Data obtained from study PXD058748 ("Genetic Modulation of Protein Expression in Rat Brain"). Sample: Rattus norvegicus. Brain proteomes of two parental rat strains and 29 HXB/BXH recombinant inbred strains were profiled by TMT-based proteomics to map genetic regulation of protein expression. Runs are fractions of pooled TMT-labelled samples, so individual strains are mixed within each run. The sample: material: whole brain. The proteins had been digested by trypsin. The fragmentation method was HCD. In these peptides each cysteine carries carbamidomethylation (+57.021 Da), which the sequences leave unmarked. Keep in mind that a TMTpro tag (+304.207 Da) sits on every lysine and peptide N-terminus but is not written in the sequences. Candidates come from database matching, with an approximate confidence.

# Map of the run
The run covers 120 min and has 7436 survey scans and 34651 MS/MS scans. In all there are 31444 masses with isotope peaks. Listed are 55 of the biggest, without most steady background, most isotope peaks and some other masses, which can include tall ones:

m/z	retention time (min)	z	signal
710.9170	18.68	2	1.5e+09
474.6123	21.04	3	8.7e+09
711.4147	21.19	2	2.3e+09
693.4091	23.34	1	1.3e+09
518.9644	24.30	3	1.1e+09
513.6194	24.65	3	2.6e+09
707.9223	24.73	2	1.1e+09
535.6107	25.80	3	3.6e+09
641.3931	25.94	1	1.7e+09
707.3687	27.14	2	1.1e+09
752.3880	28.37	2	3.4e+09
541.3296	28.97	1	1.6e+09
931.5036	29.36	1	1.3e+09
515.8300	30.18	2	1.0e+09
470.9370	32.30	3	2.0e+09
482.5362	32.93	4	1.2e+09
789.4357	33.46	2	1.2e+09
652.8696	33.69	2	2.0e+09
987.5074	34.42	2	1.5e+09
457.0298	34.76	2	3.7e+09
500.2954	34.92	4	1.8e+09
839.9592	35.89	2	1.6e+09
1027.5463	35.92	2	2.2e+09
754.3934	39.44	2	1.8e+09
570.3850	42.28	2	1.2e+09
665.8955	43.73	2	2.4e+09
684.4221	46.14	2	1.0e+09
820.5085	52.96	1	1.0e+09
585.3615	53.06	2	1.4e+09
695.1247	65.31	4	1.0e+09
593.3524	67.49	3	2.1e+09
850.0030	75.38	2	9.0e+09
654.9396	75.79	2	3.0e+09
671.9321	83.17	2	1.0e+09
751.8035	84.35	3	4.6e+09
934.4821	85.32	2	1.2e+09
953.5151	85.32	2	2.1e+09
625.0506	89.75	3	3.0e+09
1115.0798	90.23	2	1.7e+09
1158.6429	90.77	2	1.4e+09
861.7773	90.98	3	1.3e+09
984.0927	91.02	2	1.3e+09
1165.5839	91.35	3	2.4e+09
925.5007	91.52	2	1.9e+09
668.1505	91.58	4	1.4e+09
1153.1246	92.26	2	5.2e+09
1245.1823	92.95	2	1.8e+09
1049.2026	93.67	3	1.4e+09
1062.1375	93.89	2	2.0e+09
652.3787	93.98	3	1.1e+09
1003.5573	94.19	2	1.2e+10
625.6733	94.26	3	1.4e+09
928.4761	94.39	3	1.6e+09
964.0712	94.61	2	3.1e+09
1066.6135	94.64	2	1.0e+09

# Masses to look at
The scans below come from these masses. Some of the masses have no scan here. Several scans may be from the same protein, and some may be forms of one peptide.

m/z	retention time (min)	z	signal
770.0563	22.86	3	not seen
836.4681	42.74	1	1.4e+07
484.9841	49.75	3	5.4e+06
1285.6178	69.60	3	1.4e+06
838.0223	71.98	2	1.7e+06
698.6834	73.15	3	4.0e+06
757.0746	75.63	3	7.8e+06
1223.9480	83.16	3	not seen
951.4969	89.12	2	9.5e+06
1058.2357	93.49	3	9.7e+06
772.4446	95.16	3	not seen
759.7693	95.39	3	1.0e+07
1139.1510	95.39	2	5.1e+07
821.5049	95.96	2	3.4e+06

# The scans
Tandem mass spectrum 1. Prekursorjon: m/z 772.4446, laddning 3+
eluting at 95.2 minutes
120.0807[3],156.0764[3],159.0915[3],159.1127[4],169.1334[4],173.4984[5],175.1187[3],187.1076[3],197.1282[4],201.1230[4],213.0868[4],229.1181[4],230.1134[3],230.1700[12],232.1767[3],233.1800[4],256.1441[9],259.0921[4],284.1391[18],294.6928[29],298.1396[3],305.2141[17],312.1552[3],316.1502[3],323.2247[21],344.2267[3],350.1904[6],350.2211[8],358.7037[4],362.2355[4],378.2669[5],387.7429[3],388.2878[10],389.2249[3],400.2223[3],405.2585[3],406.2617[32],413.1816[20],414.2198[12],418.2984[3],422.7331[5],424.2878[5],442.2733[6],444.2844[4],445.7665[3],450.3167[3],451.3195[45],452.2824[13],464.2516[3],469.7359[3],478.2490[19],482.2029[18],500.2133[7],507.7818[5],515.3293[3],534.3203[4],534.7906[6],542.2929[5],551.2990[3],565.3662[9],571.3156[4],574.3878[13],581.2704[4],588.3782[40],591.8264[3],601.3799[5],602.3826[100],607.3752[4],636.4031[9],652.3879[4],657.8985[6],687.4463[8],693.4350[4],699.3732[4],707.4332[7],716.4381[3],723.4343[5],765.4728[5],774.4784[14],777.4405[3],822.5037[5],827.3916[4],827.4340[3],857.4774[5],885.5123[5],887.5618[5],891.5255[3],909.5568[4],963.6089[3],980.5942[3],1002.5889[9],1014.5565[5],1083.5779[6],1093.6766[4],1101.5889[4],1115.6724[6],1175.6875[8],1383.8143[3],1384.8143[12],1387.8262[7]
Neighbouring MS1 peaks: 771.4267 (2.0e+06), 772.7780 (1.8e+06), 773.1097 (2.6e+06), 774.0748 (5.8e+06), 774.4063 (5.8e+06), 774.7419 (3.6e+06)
Top candidate: TPVPWESVLDLSVHK, probability 0.99
Peak identities:
m/z 451.3195: y1
m/z 588.3782: y2
m/z 294.6928: y2(2+)
m/z 687.4463: y3
m/z 344.2267: y3(2+)
m/z 774.4784: y4
m/z 387.7429: y4(2+)
m/z 887.5618: y5
m/z 444.2844: y5(2+)
m/z 1002.5889: y6
m/z 1115.6724: y7
m/z 857.4774: y12(2+)
m/z 406.2617: b1
m/z 602.3826: b3
m/z 885.5123: b5
m/z 1014.5565: b6
m/z 1101.5889: b7
m/z 1083.5779: b7-H2O
m/z 378.2669: a1
m/z 574.3878: a3
m/z 159.1127: internal SV-CO
m/z 169.1334: internal PV-CO
m/z 187.1076: internal SV
m/z 197.1282: internal PV
m/z 201.1230: internal LS
m/z 229.1181: internal LD
m/z 256.1441: internal PW-CO
m/z 284.1391: internal PW
m/z 298.1396: internal ESV-H2O
m/z 316.1502: internal ESV
m/z 413.1816: internal PWE
m/z 500.2133: internal PWES
m/z 159.0915: Imm-W
m/z 305.2141: cleaved tag

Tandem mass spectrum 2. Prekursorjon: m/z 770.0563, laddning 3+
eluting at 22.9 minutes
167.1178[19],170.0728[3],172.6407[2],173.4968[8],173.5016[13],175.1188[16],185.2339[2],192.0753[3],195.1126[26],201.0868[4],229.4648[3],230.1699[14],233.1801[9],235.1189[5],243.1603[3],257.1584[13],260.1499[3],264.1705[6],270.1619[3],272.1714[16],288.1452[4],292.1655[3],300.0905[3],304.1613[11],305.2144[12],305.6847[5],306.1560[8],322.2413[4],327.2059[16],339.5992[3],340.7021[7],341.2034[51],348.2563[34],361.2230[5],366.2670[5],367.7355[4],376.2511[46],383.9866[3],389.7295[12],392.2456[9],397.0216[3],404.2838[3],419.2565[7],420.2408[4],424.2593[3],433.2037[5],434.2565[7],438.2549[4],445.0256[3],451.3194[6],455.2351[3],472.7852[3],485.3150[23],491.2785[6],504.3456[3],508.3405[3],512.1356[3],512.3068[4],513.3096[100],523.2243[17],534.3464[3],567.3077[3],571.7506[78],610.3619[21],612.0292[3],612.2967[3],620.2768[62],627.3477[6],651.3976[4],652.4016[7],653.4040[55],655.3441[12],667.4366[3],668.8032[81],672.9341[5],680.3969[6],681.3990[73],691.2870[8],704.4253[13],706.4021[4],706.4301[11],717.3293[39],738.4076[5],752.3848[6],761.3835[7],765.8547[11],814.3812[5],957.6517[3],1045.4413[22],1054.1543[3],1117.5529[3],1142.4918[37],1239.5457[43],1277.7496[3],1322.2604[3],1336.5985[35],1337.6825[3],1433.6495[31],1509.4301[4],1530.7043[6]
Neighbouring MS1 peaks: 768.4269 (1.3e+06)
Top candidate: AHPAPPPPPPPQEEEEER, probability 0.99
Peak identities:
m/z 175.1188: y1
m/z 304.1613: y2
m/z 433.2037: y3
m/z 691.2870: y5
m/z 1045.4413: y8
m/z 523.2243: y8(2+)
m/z 1142.4918: y9
m/z 571.7506: y9(2+)
m/z 1239.5457: y10
m/z 620.2768: y10(2+)
m/z 1336.5985: y11
m/z 668.8032: y11(2+)
m/z 1433.6495: y12
m/z 717.3293: y12(2+)
m/z 1530.7043: y13
m/z 765.8547: y13(2+)
m/z 814.3812: y14(2+)
m/z 376.2511: b1
m/z 513.3096: b2
m/z 257.1584: b2(2+)
m/z 610.3619: b3
m/z 305.6847: b3(2+)
m/z 681.3990: b4
m/z 341.2034: b4(2+)
m/z 389.7295: b5(2+)
m/z 438.2549: b6(2+)
m/z 348.2563: a1
m/z 485.3150: a2
m/z 653.4040: a4
m/z 167.1178: internal PP-CO
m/z 195.1126: internal PP
m/z 235.1189: internal HP
m/z 292.1655: internal PPP
m/z 306.1560: internal HPA
m/z 305.2144: cleaved tag

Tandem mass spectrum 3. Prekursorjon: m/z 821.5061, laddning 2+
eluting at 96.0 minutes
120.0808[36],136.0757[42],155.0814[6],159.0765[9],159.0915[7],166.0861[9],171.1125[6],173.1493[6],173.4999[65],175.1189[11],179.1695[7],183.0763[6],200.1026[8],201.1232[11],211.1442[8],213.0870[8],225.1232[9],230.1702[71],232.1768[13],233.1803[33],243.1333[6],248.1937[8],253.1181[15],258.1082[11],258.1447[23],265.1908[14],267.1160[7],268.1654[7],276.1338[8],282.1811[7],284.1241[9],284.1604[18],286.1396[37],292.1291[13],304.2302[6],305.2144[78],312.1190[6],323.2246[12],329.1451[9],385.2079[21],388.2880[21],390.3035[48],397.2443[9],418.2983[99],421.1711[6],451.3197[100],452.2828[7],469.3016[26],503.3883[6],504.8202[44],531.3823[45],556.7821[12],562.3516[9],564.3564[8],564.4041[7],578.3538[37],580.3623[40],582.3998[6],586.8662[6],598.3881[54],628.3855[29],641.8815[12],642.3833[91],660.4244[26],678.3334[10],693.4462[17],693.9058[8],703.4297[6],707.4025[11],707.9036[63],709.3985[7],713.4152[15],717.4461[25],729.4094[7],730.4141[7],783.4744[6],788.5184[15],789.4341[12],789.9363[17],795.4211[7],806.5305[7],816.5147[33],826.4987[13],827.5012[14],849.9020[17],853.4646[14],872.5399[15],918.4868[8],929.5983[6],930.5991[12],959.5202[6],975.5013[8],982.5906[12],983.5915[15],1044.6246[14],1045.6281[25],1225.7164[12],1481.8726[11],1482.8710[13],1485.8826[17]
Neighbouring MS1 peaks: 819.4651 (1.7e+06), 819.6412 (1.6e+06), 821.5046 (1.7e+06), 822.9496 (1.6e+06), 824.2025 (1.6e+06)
Top candidate: LIEGVLDFK, probability 0.99
Peak identities:
m/z 451.3197: y1
m/z 598.3881: y2
m/z 713.4152: y3
m/z 826.4987: y4
m/z 982.5906: y6
m/z 418.2983: b1
m/z 531.3823: b2
m/z 660.4244: b3
m/z 717.4461: b4
m/z 816.5147: b5
m/z 929.5983: b6
m/z 1044.6246: b7
m/z 390.3035: a1
m/z 503.3883: a2
m/z 788.5184: a5
m/z 286.1396: internal EGV
m/z 385.2079: internal GVLD
m/z 120.0808: Imm-F
m/z 305.2144: cleaved tag
m/z 983.5915: y6 iso1

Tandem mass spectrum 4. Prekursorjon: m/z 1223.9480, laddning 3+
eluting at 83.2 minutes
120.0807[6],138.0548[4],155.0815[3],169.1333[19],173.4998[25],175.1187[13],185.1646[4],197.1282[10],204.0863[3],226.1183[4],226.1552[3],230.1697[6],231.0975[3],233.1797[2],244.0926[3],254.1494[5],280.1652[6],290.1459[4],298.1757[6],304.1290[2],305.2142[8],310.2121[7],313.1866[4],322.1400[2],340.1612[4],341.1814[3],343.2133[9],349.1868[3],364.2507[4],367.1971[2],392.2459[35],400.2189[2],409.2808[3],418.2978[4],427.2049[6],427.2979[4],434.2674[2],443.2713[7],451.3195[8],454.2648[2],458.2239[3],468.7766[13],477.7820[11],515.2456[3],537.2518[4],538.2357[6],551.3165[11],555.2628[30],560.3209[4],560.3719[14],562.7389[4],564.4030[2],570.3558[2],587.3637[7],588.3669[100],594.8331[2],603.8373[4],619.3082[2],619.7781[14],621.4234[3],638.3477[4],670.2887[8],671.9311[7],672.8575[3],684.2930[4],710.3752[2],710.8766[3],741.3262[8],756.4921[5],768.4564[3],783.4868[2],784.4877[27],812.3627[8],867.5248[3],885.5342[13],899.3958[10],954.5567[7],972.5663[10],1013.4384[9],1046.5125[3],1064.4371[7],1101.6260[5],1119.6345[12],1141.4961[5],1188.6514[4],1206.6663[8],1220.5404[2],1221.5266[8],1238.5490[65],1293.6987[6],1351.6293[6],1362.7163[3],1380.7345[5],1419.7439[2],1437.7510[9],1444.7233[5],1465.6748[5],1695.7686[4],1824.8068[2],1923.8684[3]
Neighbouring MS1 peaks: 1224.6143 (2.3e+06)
Top candidate: SPVPVTSFSSSGPVLVETENLPQNSAADQHDR, probability 0.99
Peak identities:
m/z 175.1187: y1
m/z 290.1459: y2
m/z 427.2049: y3
m/z 555.2628: y4
m/z 670.2887: y5
m/z 741.3262: y6
m/z 812.3627: y7
m/z 899.3958: y8
m/z 1013.4384: y9
m/z 1141.4961: y10
m/z 1238.5490: y11
m/z 619.7781: y11(2+)
m/z 1351.6293: y12
m/z 1465.6748: y13
m/z 1695.7686: y15
m/z 1824.8068: y16
m/z 1923.8684: y17
m/z 392.2459: b1
m/z 588.3669: b3
m/z 784.4877: b5
m/z 885.5342: b6
m/z 972.5663: b7
m/z 1119.6345: b8
m/z 1206.6663: b9
m/z 1293.6987: b10
m/z 1380.7345: b11
m/z 1437.7510: b12
m/z 537.2518: y4-H2O
m/z 538.2357: y4-NH3
m/z 562.7389: y10-NH3(2+)
m/z 1220.5404: y11-H2O
m/z 1221.5266: y11-NH3
m/z 570.3558: b3-H2O
m/z 867.5248: b6-H2O
m/z 954.5567: b7-H2O
m/z 1101.6260: b8-H2O
m/z 1188.6514: b9-H2O
m/z 1362.7163: b11-H2O
m/z 1419.7439: b12-H2O
m/z 364.2507: a1
m/z 560.3719: a3
m/z 756.4921: a5
m/z 155.0815: internal GP
m/z 169.1333: internal PV-CO
m/z 197.1282: internal PV
m/z 226.1183: internal PQ
m/z 231.0975: internal ET
m/z 244.0926: internal EN
m/z 254.1494: internal GPV
m/z 280.1652: internal PVT-H2O
m/z 298.1757: internal PVT
m/z 304.1290: internal SFS-H2O
m/z 310.2121: internal PVL
m/z 322.1400: internal SFS
m/z 340.1612: internal PQN
m/z 341.1814: internal SGPV
m/z 409.2808: internal PVLV
m/z 458.2239: internal TENL
m/z 619.3082: internal PVTSFS
m/z 120.0807: Imm-F
m/z 305.2142: cleaved tag

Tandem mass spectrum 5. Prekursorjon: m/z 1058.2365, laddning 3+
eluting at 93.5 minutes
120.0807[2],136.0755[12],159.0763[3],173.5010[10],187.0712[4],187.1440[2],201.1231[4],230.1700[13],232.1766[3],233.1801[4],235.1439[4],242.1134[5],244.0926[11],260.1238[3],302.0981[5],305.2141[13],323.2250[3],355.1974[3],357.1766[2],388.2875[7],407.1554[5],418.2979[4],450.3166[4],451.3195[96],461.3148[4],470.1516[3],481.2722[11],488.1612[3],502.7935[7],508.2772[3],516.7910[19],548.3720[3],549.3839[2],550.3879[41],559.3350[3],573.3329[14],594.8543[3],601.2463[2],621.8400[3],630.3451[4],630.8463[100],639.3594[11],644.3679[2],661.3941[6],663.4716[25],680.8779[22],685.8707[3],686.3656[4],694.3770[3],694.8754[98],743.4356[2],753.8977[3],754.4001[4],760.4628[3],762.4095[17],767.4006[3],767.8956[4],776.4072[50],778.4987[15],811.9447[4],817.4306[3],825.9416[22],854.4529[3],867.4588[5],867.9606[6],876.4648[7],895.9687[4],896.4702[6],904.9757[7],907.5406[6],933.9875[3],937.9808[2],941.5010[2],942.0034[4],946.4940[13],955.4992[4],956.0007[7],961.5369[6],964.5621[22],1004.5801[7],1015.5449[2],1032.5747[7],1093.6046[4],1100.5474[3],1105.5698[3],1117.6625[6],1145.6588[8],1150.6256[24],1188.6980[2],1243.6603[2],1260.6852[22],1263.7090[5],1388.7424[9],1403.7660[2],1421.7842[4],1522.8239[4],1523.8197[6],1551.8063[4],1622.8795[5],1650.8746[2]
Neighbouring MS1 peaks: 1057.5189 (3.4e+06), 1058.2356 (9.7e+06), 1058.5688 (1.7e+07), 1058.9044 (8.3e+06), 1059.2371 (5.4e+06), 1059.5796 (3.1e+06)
Top candidate: RAEVSNAIDQYVTGTIGEGEDLVK, probability 0.99
Peak identities:
m/z 451.3195: y1
m/z 550.3879: y2
m/z 663.4716: y3
m/z 778.4987: y4
m/z 907.5406: y5
m/z 964.5621: y6
m/z 1093.6046: y7
m/z 1150.6256: y8
m/z 1263.7090: y9
m/z 1421.7842: y11
m/z 1522.8239: y12
m/z 461.3148: b1
m/z 661.3941: b3
m/z 760.4628: b4
m/z 961.5369: b6
m/z 481.2722: b6(2+)
m/z 1032.5747: b7
m/z 516.7910: b7(2+)
m/z 1145.6588: b8
m/z 573.3329: b8(2+)
m/z 1260.6852: b9
m/z 630.8463: b9(2+)
m/z 1388.7424: b10
m/z 694.8754: b10(2+)
m/z 1551.8063: b11
m/z 776.4072: b11(2+)
m/z 1650.8746: b12
m/z 825.9416: b12(2+)
m/z 876.4648: b13(2+)
m/z 904.9757: b14(2+)
m/z 955.4992: b15(2+)
m/z 1403.7660: y11-H2O
m/z 644.3679: b3-NH3
m/z 743.4356: b4-NH3
m/z 1015.5449: b7-NH3
m/z 508.2772: b7-NH3(2+)
m/z 1243.6603: b9-NH3
m/z 621.8400: b9-H2O(2+)
m/z 685.8707: b10-H2O(2+)
m/z 686.3656: b10-NH3(2+)
m/z 767.4006: b11-H2O(2+)
m/z 767.8956: b11-NH3(2+)
m/z 817.4306: b12-NH3(2+)
m/z 867.4588: b13-H2O(2+)
m/z 895.9687: b14-H2O(2+)
m/z 896.4702: b14-NH3(2+)
m/z 946.4940: b15-H2O(2+)
m/z 1004.5801: a7
m/z 1117.6625: a8
m/z 1523.8197: a11
m/z 1622.8795: a12
m/z 159.0763: internal TG
m/z 187.0712: internal GE
m/z 201.1231: internal VT
m/z 242.1134: internal TGT-H2O
m/z 244.0926: internal DQ
m/z 260.1238: internal TGT
m/z 302.0981: internal GED
m/z 357.1766: internal IDQ
m/z 407.1554: internal DQY
m/z 136.0755: Imm-Y
m/z 305.2141: cleaved tag
m/z 867.9606: b13-H2O(2+) iso1
m/z 956.0007: b15(2+) iso1

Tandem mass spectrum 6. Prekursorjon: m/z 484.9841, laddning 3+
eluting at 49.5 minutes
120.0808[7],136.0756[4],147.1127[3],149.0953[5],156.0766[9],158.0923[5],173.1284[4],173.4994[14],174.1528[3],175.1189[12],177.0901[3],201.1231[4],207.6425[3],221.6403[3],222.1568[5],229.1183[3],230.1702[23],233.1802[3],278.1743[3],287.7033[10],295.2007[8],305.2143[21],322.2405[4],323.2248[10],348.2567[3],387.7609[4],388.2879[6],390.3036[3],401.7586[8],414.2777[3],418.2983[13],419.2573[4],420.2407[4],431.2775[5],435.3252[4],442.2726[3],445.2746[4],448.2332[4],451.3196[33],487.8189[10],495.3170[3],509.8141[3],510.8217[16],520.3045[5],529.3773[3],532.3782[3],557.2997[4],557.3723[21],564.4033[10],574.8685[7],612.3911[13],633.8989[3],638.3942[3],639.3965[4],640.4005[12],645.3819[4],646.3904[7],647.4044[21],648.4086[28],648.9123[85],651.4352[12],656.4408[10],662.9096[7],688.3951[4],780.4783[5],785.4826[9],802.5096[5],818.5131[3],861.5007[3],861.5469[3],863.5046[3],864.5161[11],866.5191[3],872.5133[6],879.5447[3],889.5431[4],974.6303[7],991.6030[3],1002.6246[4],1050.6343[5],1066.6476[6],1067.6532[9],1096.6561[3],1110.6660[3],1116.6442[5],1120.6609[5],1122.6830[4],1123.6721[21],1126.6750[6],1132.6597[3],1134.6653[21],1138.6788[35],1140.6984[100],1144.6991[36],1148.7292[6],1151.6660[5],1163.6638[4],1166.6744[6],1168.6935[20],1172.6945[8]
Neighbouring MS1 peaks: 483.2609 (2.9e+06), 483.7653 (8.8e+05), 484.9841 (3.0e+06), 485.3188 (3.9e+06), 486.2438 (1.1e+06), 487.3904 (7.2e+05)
Top candidate: LRVESLK, probability 0.99
Peak identities:
m/z 451.3196: y1
m/z 564.4033: y2
m/z 651.4352: y3
m/z 780.4783: y4
m/z 879.5447: y5
m/z 418.2983: b1
m/z 287.7033: b2(2+)
m/z 802.5096: b4
m/z 401.7586: b4(2+)
m/z 889.5431: b5
m/z 445.2746: b5(2+)
m/z 1002.6246: b6
m/z 509.8141: y6-NH3(2+)
m/z 557.3723: b2-NH3
m/z 656.4408: b3-NH3
m/z 785.4826: b4-NH3
m/z 872.5133: b5-NH3
m/z 390.3036: a1
m/z 861.5469: a5
m/z 974.6303: a6
m/z 305.2143: cleaved tag

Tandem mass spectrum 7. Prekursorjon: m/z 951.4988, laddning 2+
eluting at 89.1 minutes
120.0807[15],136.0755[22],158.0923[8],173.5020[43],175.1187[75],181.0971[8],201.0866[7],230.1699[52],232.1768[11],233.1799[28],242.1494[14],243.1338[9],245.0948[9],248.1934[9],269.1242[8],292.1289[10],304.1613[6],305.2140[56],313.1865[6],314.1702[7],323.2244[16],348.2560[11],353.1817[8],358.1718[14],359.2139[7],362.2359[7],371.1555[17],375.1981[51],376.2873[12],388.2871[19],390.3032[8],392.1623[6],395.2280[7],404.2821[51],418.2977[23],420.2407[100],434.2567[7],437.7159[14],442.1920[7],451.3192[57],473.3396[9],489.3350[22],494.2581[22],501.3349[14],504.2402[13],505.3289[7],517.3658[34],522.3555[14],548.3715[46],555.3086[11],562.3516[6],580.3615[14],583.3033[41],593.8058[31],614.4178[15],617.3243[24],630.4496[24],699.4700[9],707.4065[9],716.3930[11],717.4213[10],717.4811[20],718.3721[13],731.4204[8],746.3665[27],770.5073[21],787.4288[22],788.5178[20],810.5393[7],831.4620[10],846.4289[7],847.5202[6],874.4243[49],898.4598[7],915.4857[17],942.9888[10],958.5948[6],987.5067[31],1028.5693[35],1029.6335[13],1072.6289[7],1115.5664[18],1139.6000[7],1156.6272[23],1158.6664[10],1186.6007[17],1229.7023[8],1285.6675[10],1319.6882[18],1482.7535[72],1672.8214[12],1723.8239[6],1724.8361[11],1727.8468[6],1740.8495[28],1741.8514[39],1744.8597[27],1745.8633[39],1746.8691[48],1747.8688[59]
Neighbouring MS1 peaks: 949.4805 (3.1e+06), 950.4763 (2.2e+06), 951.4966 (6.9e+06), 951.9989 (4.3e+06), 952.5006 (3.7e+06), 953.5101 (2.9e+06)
Top candidate: DYYQLQAVLEAER, probability 0.99
Peak identities:
m/z 175.1187: y1
m/z 304.1613: y2
m/z 375.1981: y3
m/z 504.2402: y4
m/z 617.3243: y5
m/z 716.3930: y6
m/z 787.4288: y7
m/z 915.4857: y8
m/z 1028.5693: y9
m/z 1156.6272: y10
m/z 1319.6882: y11
m/z 1482.7535: y12
m/z 420.2407: b1
m/z 583.3033: b2
m/z 746.3665: b3
m/z 874.4243: b4
m/z 987.5067: b5
m/z 1115.5664: b6
m/z 1186.6007: b7
m/z 1285.6675: b8
m/z 158.0923: y1-NH3
m/z 358.1718: y3-NH3
m/z 898.4598: y8-NH3
m/z 1139.6000: y10-NH3
m/z 555.3086: a2
m/z 718.3721: a3
m/z 846.4289: a4
m/z 942.9888: prec-NH3(2+)
m/z 313.1865: internal LQA
m/z 314.1702: internal LEA
m/z 136.0755: Imm-Y
m/z 305.2140: cleaved tag

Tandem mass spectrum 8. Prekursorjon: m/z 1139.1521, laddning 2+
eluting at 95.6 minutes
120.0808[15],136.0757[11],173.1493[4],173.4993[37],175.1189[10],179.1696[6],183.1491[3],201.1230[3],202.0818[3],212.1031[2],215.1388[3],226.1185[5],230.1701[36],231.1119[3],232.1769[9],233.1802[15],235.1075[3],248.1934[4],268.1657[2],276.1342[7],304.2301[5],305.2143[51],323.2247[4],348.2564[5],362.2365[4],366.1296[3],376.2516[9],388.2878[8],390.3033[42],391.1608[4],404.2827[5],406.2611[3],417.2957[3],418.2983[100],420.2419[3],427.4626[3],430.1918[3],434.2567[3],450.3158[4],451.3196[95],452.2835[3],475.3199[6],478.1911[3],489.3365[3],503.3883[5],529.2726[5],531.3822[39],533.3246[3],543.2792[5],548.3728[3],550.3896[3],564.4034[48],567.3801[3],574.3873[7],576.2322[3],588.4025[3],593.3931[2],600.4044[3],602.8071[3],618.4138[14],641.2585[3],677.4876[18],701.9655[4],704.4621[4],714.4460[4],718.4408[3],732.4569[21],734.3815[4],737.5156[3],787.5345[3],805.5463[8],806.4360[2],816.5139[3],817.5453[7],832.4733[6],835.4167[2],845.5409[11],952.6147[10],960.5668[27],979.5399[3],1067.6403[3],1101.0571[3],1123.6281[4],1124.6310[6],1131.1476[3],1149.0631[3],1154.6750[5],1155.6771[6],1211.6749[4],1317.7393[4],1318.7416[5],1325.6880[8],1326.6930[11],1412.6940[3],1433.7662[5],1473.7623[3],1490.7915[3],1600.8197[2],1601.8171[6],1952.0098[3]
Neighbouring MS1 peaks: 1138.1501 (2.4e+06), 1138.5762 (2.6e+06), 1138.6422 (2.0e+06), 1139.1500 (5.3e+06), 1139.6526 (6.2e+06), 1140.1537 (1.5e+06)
Top candidate: IISNLDYSDFQIIK, probability 0.99
Peak identities:
m/z 451.3196: y1
m/z 564.4034: y2
m/z 677.4876: y3
m/z 805.5463: y4
m/z 952.6147: y5
m/z 1067.6403: y6
m/z 1154.6750: y7
m/z 1317.7393: y8
m/z 418.2983: b1
m/z 531.3822: b2
m/z 618.4138: b3
m/z 732.4569: b4
m/z 845.5409: b5
m/z 960.5668: b6
m/z 1123.6281: b7
m/z 1325.6880: b9
m/z 1600.8197: b11
m/z 787.5345: y4-H2O
m/z 600.4044: b3-H2O
m/z 714.4460: b4-H2O
m/z 390.3033: a1
m/z 503.3883: a2
m/z 704.4621: a4
m/z 817.5453: a5
m/z 201.1230: internal IS
m/z 202.0818: internal SN
m/z 276.1342: internal FQ
m/z 366.1296: internal DYS
m/z 391.1608: internal DFQ
m/z 430.1918: internal SNLD
m/z 478.1911: internal SDFQ
m/z 120.0808: Imm-F
m/z 136.0757: Imm-Y
m/z 305.2143: cleaved tag
m/z 1155.6771: y7 iso1
m/z 1318.7416: y8 iso1
m/z 1326.6930: b9 iso1

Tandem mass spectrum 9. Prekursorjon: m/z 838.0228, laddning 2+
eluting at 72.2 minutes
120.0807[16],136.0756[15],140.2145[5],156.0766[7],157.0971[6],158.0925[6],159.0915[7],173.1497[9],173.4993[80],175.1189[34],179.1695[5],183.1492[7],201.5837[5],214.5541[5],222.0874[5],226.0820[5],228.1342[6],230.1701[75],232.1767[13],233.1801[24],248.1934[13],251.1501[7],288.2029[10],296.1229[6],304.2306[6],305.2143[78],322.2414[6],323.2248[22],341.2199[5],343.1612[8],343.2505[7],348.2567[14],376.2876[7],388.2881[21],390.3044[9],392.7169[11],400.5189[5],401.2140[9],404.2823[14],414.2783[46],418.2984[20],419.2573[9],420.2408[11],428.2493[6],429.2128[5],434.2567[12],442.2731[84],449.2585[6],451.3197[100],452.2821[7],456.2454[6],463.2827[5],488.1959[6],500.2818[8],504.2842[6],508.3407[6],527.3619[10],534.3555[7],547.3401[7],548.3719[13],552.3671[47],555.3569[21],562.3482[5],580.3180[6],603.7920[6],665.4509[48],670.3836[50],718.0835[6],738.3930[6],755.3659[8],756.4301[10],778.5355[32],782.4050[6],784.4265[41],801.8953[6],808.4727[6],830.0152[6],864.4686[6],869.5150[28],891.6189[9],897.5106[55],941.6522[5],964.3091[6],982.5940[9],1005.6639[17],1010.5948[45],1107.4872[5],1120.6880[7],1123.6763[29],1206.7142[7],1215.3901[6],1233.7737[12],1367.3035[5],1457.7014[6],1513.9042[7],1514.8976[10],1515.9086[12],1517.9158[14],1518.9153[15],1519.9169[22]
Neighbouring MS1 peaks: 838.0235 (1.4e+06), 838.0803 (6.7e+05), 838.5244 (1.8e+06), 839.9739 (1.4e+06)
Top candidate: HLDNLLLTK, probability 0.99
Peak identities:
m/z 451.3197: y1
m/z 552.3671: y2
m/z 665.4509: y3
m/z 778.5355: y4
m/z 891.6189: y5
m/z 1005.6639: y6
m/z 1120.6880: y7
m/z 1233.7737: y8
m/z 442.2731: b1
m/z 555.3569: b2
m/z 670.3836: b3
m/z 784.4265: b4
m/z 392.7169: b4(2+)
m/z 897.5106: b5
m/z 449.2585: b5(2+)
m/z 1010.5948: b6
m/z 1123.6763: b7
m/z 562.3482: b7(2+)
m/z 534.3555: y2-H2O
m/z 1206.7142: b8-H2O
m/z 414.2783: a1
m/z 527.3619: a2
m/z 756.4301: a4
m/z 869.5150: a5
m/z 982.5940: a6
m/z 228.1342: internal NL
m/z 341.2199: internal NLL
m/z 343.1612: internal LDN
m/z 456.2454: internal LDNL
m/z 305.2143: cleaved tag

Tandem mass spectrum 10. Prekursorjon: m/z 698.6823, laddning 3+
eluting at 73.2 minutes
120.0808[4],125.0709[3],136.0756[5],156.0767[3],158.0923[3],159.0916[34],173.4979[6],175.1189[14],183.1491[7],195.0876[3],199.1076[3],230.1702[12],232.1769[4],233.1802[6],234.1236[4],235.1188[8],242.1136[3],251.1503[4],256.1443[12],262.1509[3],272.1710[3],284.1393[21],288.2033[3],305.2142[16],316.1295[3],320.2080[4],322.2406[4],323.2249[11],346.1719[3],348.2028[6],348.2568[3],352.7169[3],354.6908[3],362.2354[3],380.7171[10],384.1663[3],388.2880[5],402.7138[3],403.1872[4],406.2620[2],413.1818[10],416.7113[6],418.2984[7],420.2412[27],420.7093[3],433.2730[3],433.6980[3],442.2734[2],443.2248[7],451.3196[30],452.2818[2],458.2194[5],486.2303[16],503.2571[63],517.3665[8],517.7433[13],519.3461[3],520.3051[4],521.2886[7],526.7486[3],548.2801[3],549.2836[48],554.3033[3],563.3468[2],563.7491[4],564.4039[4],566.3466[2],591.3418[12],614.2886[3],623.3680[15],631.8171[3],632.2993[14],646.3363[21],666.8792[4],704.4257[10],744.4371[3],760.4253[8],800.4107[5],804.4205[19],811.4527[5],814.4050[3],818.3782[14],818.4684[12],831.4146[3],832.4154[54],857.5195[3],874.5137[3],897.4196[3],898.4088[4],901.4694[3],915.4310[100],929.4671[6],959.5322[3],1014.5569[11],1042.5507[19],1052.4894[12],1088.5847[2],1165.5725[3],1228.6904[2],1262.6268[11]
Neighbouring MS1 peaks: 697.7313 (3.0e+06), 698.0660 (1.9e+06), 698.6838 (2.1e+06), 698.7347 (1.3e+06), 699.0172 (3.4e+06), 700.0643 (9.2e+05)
Top candidate: DEPWPLHPWEPGSSR, probability 0.99
Peak identities:
m/z 175.1189: y1
m/z 262.1509: y2
m/z 503.2571: y5
m/z 632.2993: y6
m/z 818.3782: y7
m/z 915.4310: y8
m/z 458.2194: y8(2+)
m/z 1052.4894: y9
m/z 526.7486: y9(2+)
m/z 1165.5725: y10
m/z 1262.6268: y11
m/z 631.8171: y11(2+)
m/z 420.2412: b1
m/z 549.2836: b2
m/z 646.3363: b3
m/z 832.4154: b4
m/z 929.4671: b5
m/z 1042.5507: b6
m/z 158.0923: y1-NH3
m/z 486.2303: y5-NH3
m/z 614.2886: y6-H2O
m/z 897.4196: y8-H2O
m/z 898.4088: y8-NH3
m/z 517.7433: y9-H2O(2+)
m/z 814.4050: b4-H2O
m/z 521.2886: a2
m/z 804.4205: a4
m/z 901.4694: a5
m/z 1014.5569: a6
m/z 235.1188: internal HP
m/z 242.1136: internal PGS
m/z 251.1503: internal LH
m/z 256.1443: internal PW-CO
m/z 284.1393: internal PW
m/z 316.1295: internal WE
m/z 348.2028: internal PLH
m/z 413.1818: internal EPW
m/z 159.0916: Imm-W
m/z 305.2142: cleaved tag

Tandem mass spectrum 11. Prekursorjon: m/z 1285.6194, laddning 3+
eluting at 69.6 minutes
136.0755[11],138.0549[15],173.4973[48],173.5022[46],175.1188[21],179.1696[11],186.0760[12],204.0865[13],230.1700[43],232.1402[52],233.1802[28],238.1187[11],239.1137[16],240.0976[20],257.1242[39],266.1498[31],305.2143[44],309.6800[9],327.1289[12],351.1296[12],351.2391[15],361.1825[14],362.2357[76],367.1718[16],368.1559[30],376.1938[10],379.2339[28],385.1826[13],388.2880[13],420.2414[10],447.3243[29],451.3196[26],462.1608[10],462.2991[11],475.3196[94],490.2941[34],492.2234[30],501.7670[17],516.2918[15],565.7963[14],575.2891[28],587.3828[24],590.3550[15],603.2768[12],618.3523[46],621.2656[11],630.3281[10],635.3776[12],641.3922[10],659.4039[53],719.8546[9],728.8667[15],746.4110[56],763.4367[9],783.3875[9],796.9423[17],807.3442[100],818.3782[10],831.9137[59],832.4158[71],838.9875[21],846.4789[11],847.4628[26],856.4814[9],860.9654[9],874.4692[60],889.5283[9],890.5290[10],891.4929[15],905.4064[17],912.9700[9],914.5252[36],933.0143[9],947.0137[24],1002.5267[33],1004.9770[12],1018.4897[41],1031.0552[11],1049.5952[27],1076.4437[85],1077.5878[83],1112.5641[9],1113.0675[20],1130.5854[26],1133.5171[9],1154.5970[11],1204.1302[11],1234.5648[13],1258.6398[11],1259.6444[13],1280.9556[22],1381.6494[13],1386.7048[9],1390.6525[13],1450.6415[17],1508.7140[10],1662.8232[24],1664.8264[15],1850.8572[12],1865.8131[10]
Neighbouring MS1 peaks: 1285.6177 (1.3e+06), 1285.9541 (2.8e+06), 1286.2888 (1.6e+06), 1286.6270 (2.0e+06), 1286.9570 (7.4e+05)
Top candidate: GQQQQQQQQSLMESMQPGKPGDWEMEGR, probability 0.99
Peak identities:
m/z 175.1188: y1
m/z 232.1402: y2
m/z 361.1825: y3
m/z 492.2234: y4
m/z 621.2656: y5
m/z 807.3442: y6
m/z 1076.4437: y9
m/z 783.3875: y11(2+)
m/z 1662.8232: y12
m/z 831.9137: y12(2+)
m/z 1004.9770: y15(2+)
m/z 362.2357: b1
m/z 490.2941: b2
m/z 618.3523: b3
m/z 746.4110: b4
m/z 874.4692: b5
m/z 1002.5267: b6
m/z 1130.5854: b7
m/z 1258.6398: b8
m/z 1386.7048: b9
m/z 462.2991: a2
m/z 590.3550: a3
m/z 846.4789: a5
m/z 385.1826: internal QQQ
m/z 587.3828: internal PGK
m/z 856.4814: internal PGKPGD
m/z 305.2143: cleaved tag
m/z 832.4158: y12(2+) iso1
m/z 1259.6444: b8 iso1

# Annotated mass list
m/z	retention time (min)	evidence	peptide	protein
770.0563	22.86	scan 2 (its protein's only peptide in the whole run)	AHPAPPPPPPPQEEEEER	Apba1 (rests on one peptide)
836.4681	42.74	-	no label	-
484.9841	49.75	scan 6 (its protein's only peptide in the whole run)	LRVESLK	Omp (rests on one peptide)
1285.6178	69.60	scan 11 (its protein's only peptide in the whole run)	GQQQQQQQQSLMESMQPGKPGDWEMEGR	Arhgef33 (rests on one peptide)
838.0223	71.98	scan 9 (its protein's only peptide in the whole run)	HLDNLLLTK	Pik3c3 (rests on one peptide)
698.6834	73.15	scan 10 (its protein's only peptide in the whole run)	DEPWPLHPWEPGSSR	Mrpl3 (rests on one peptide)
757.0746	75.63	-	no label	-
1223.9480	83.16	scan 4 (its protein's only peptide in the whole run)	SPVPVTSFSSSGPVLVETENLPQNSAADQHDR	Epb41l5 (rests on one peptide)
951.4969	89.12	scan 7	DYYQLQAVLEAER	Rock1
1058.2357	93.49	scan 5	RAEVSNAIDQYVTGTIGEGEDLVK	Atic
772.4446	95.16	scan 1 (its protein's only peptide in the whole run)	TPVPWESVLDLSVHK	Prdm2 (rests on one peptide)
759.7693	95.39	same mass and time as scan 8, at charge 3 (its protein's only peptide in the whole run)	IISNLDYSDFQIIK	Acyp1 (rests on one peptide)
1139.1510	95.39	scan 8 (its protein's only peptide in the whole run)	IISNLDYSDFQIIK	Acyp1 (rests on one peptide)
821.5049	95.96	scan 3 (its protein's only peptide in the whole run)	LIEGVLDFK	Crat (rests on one peptide)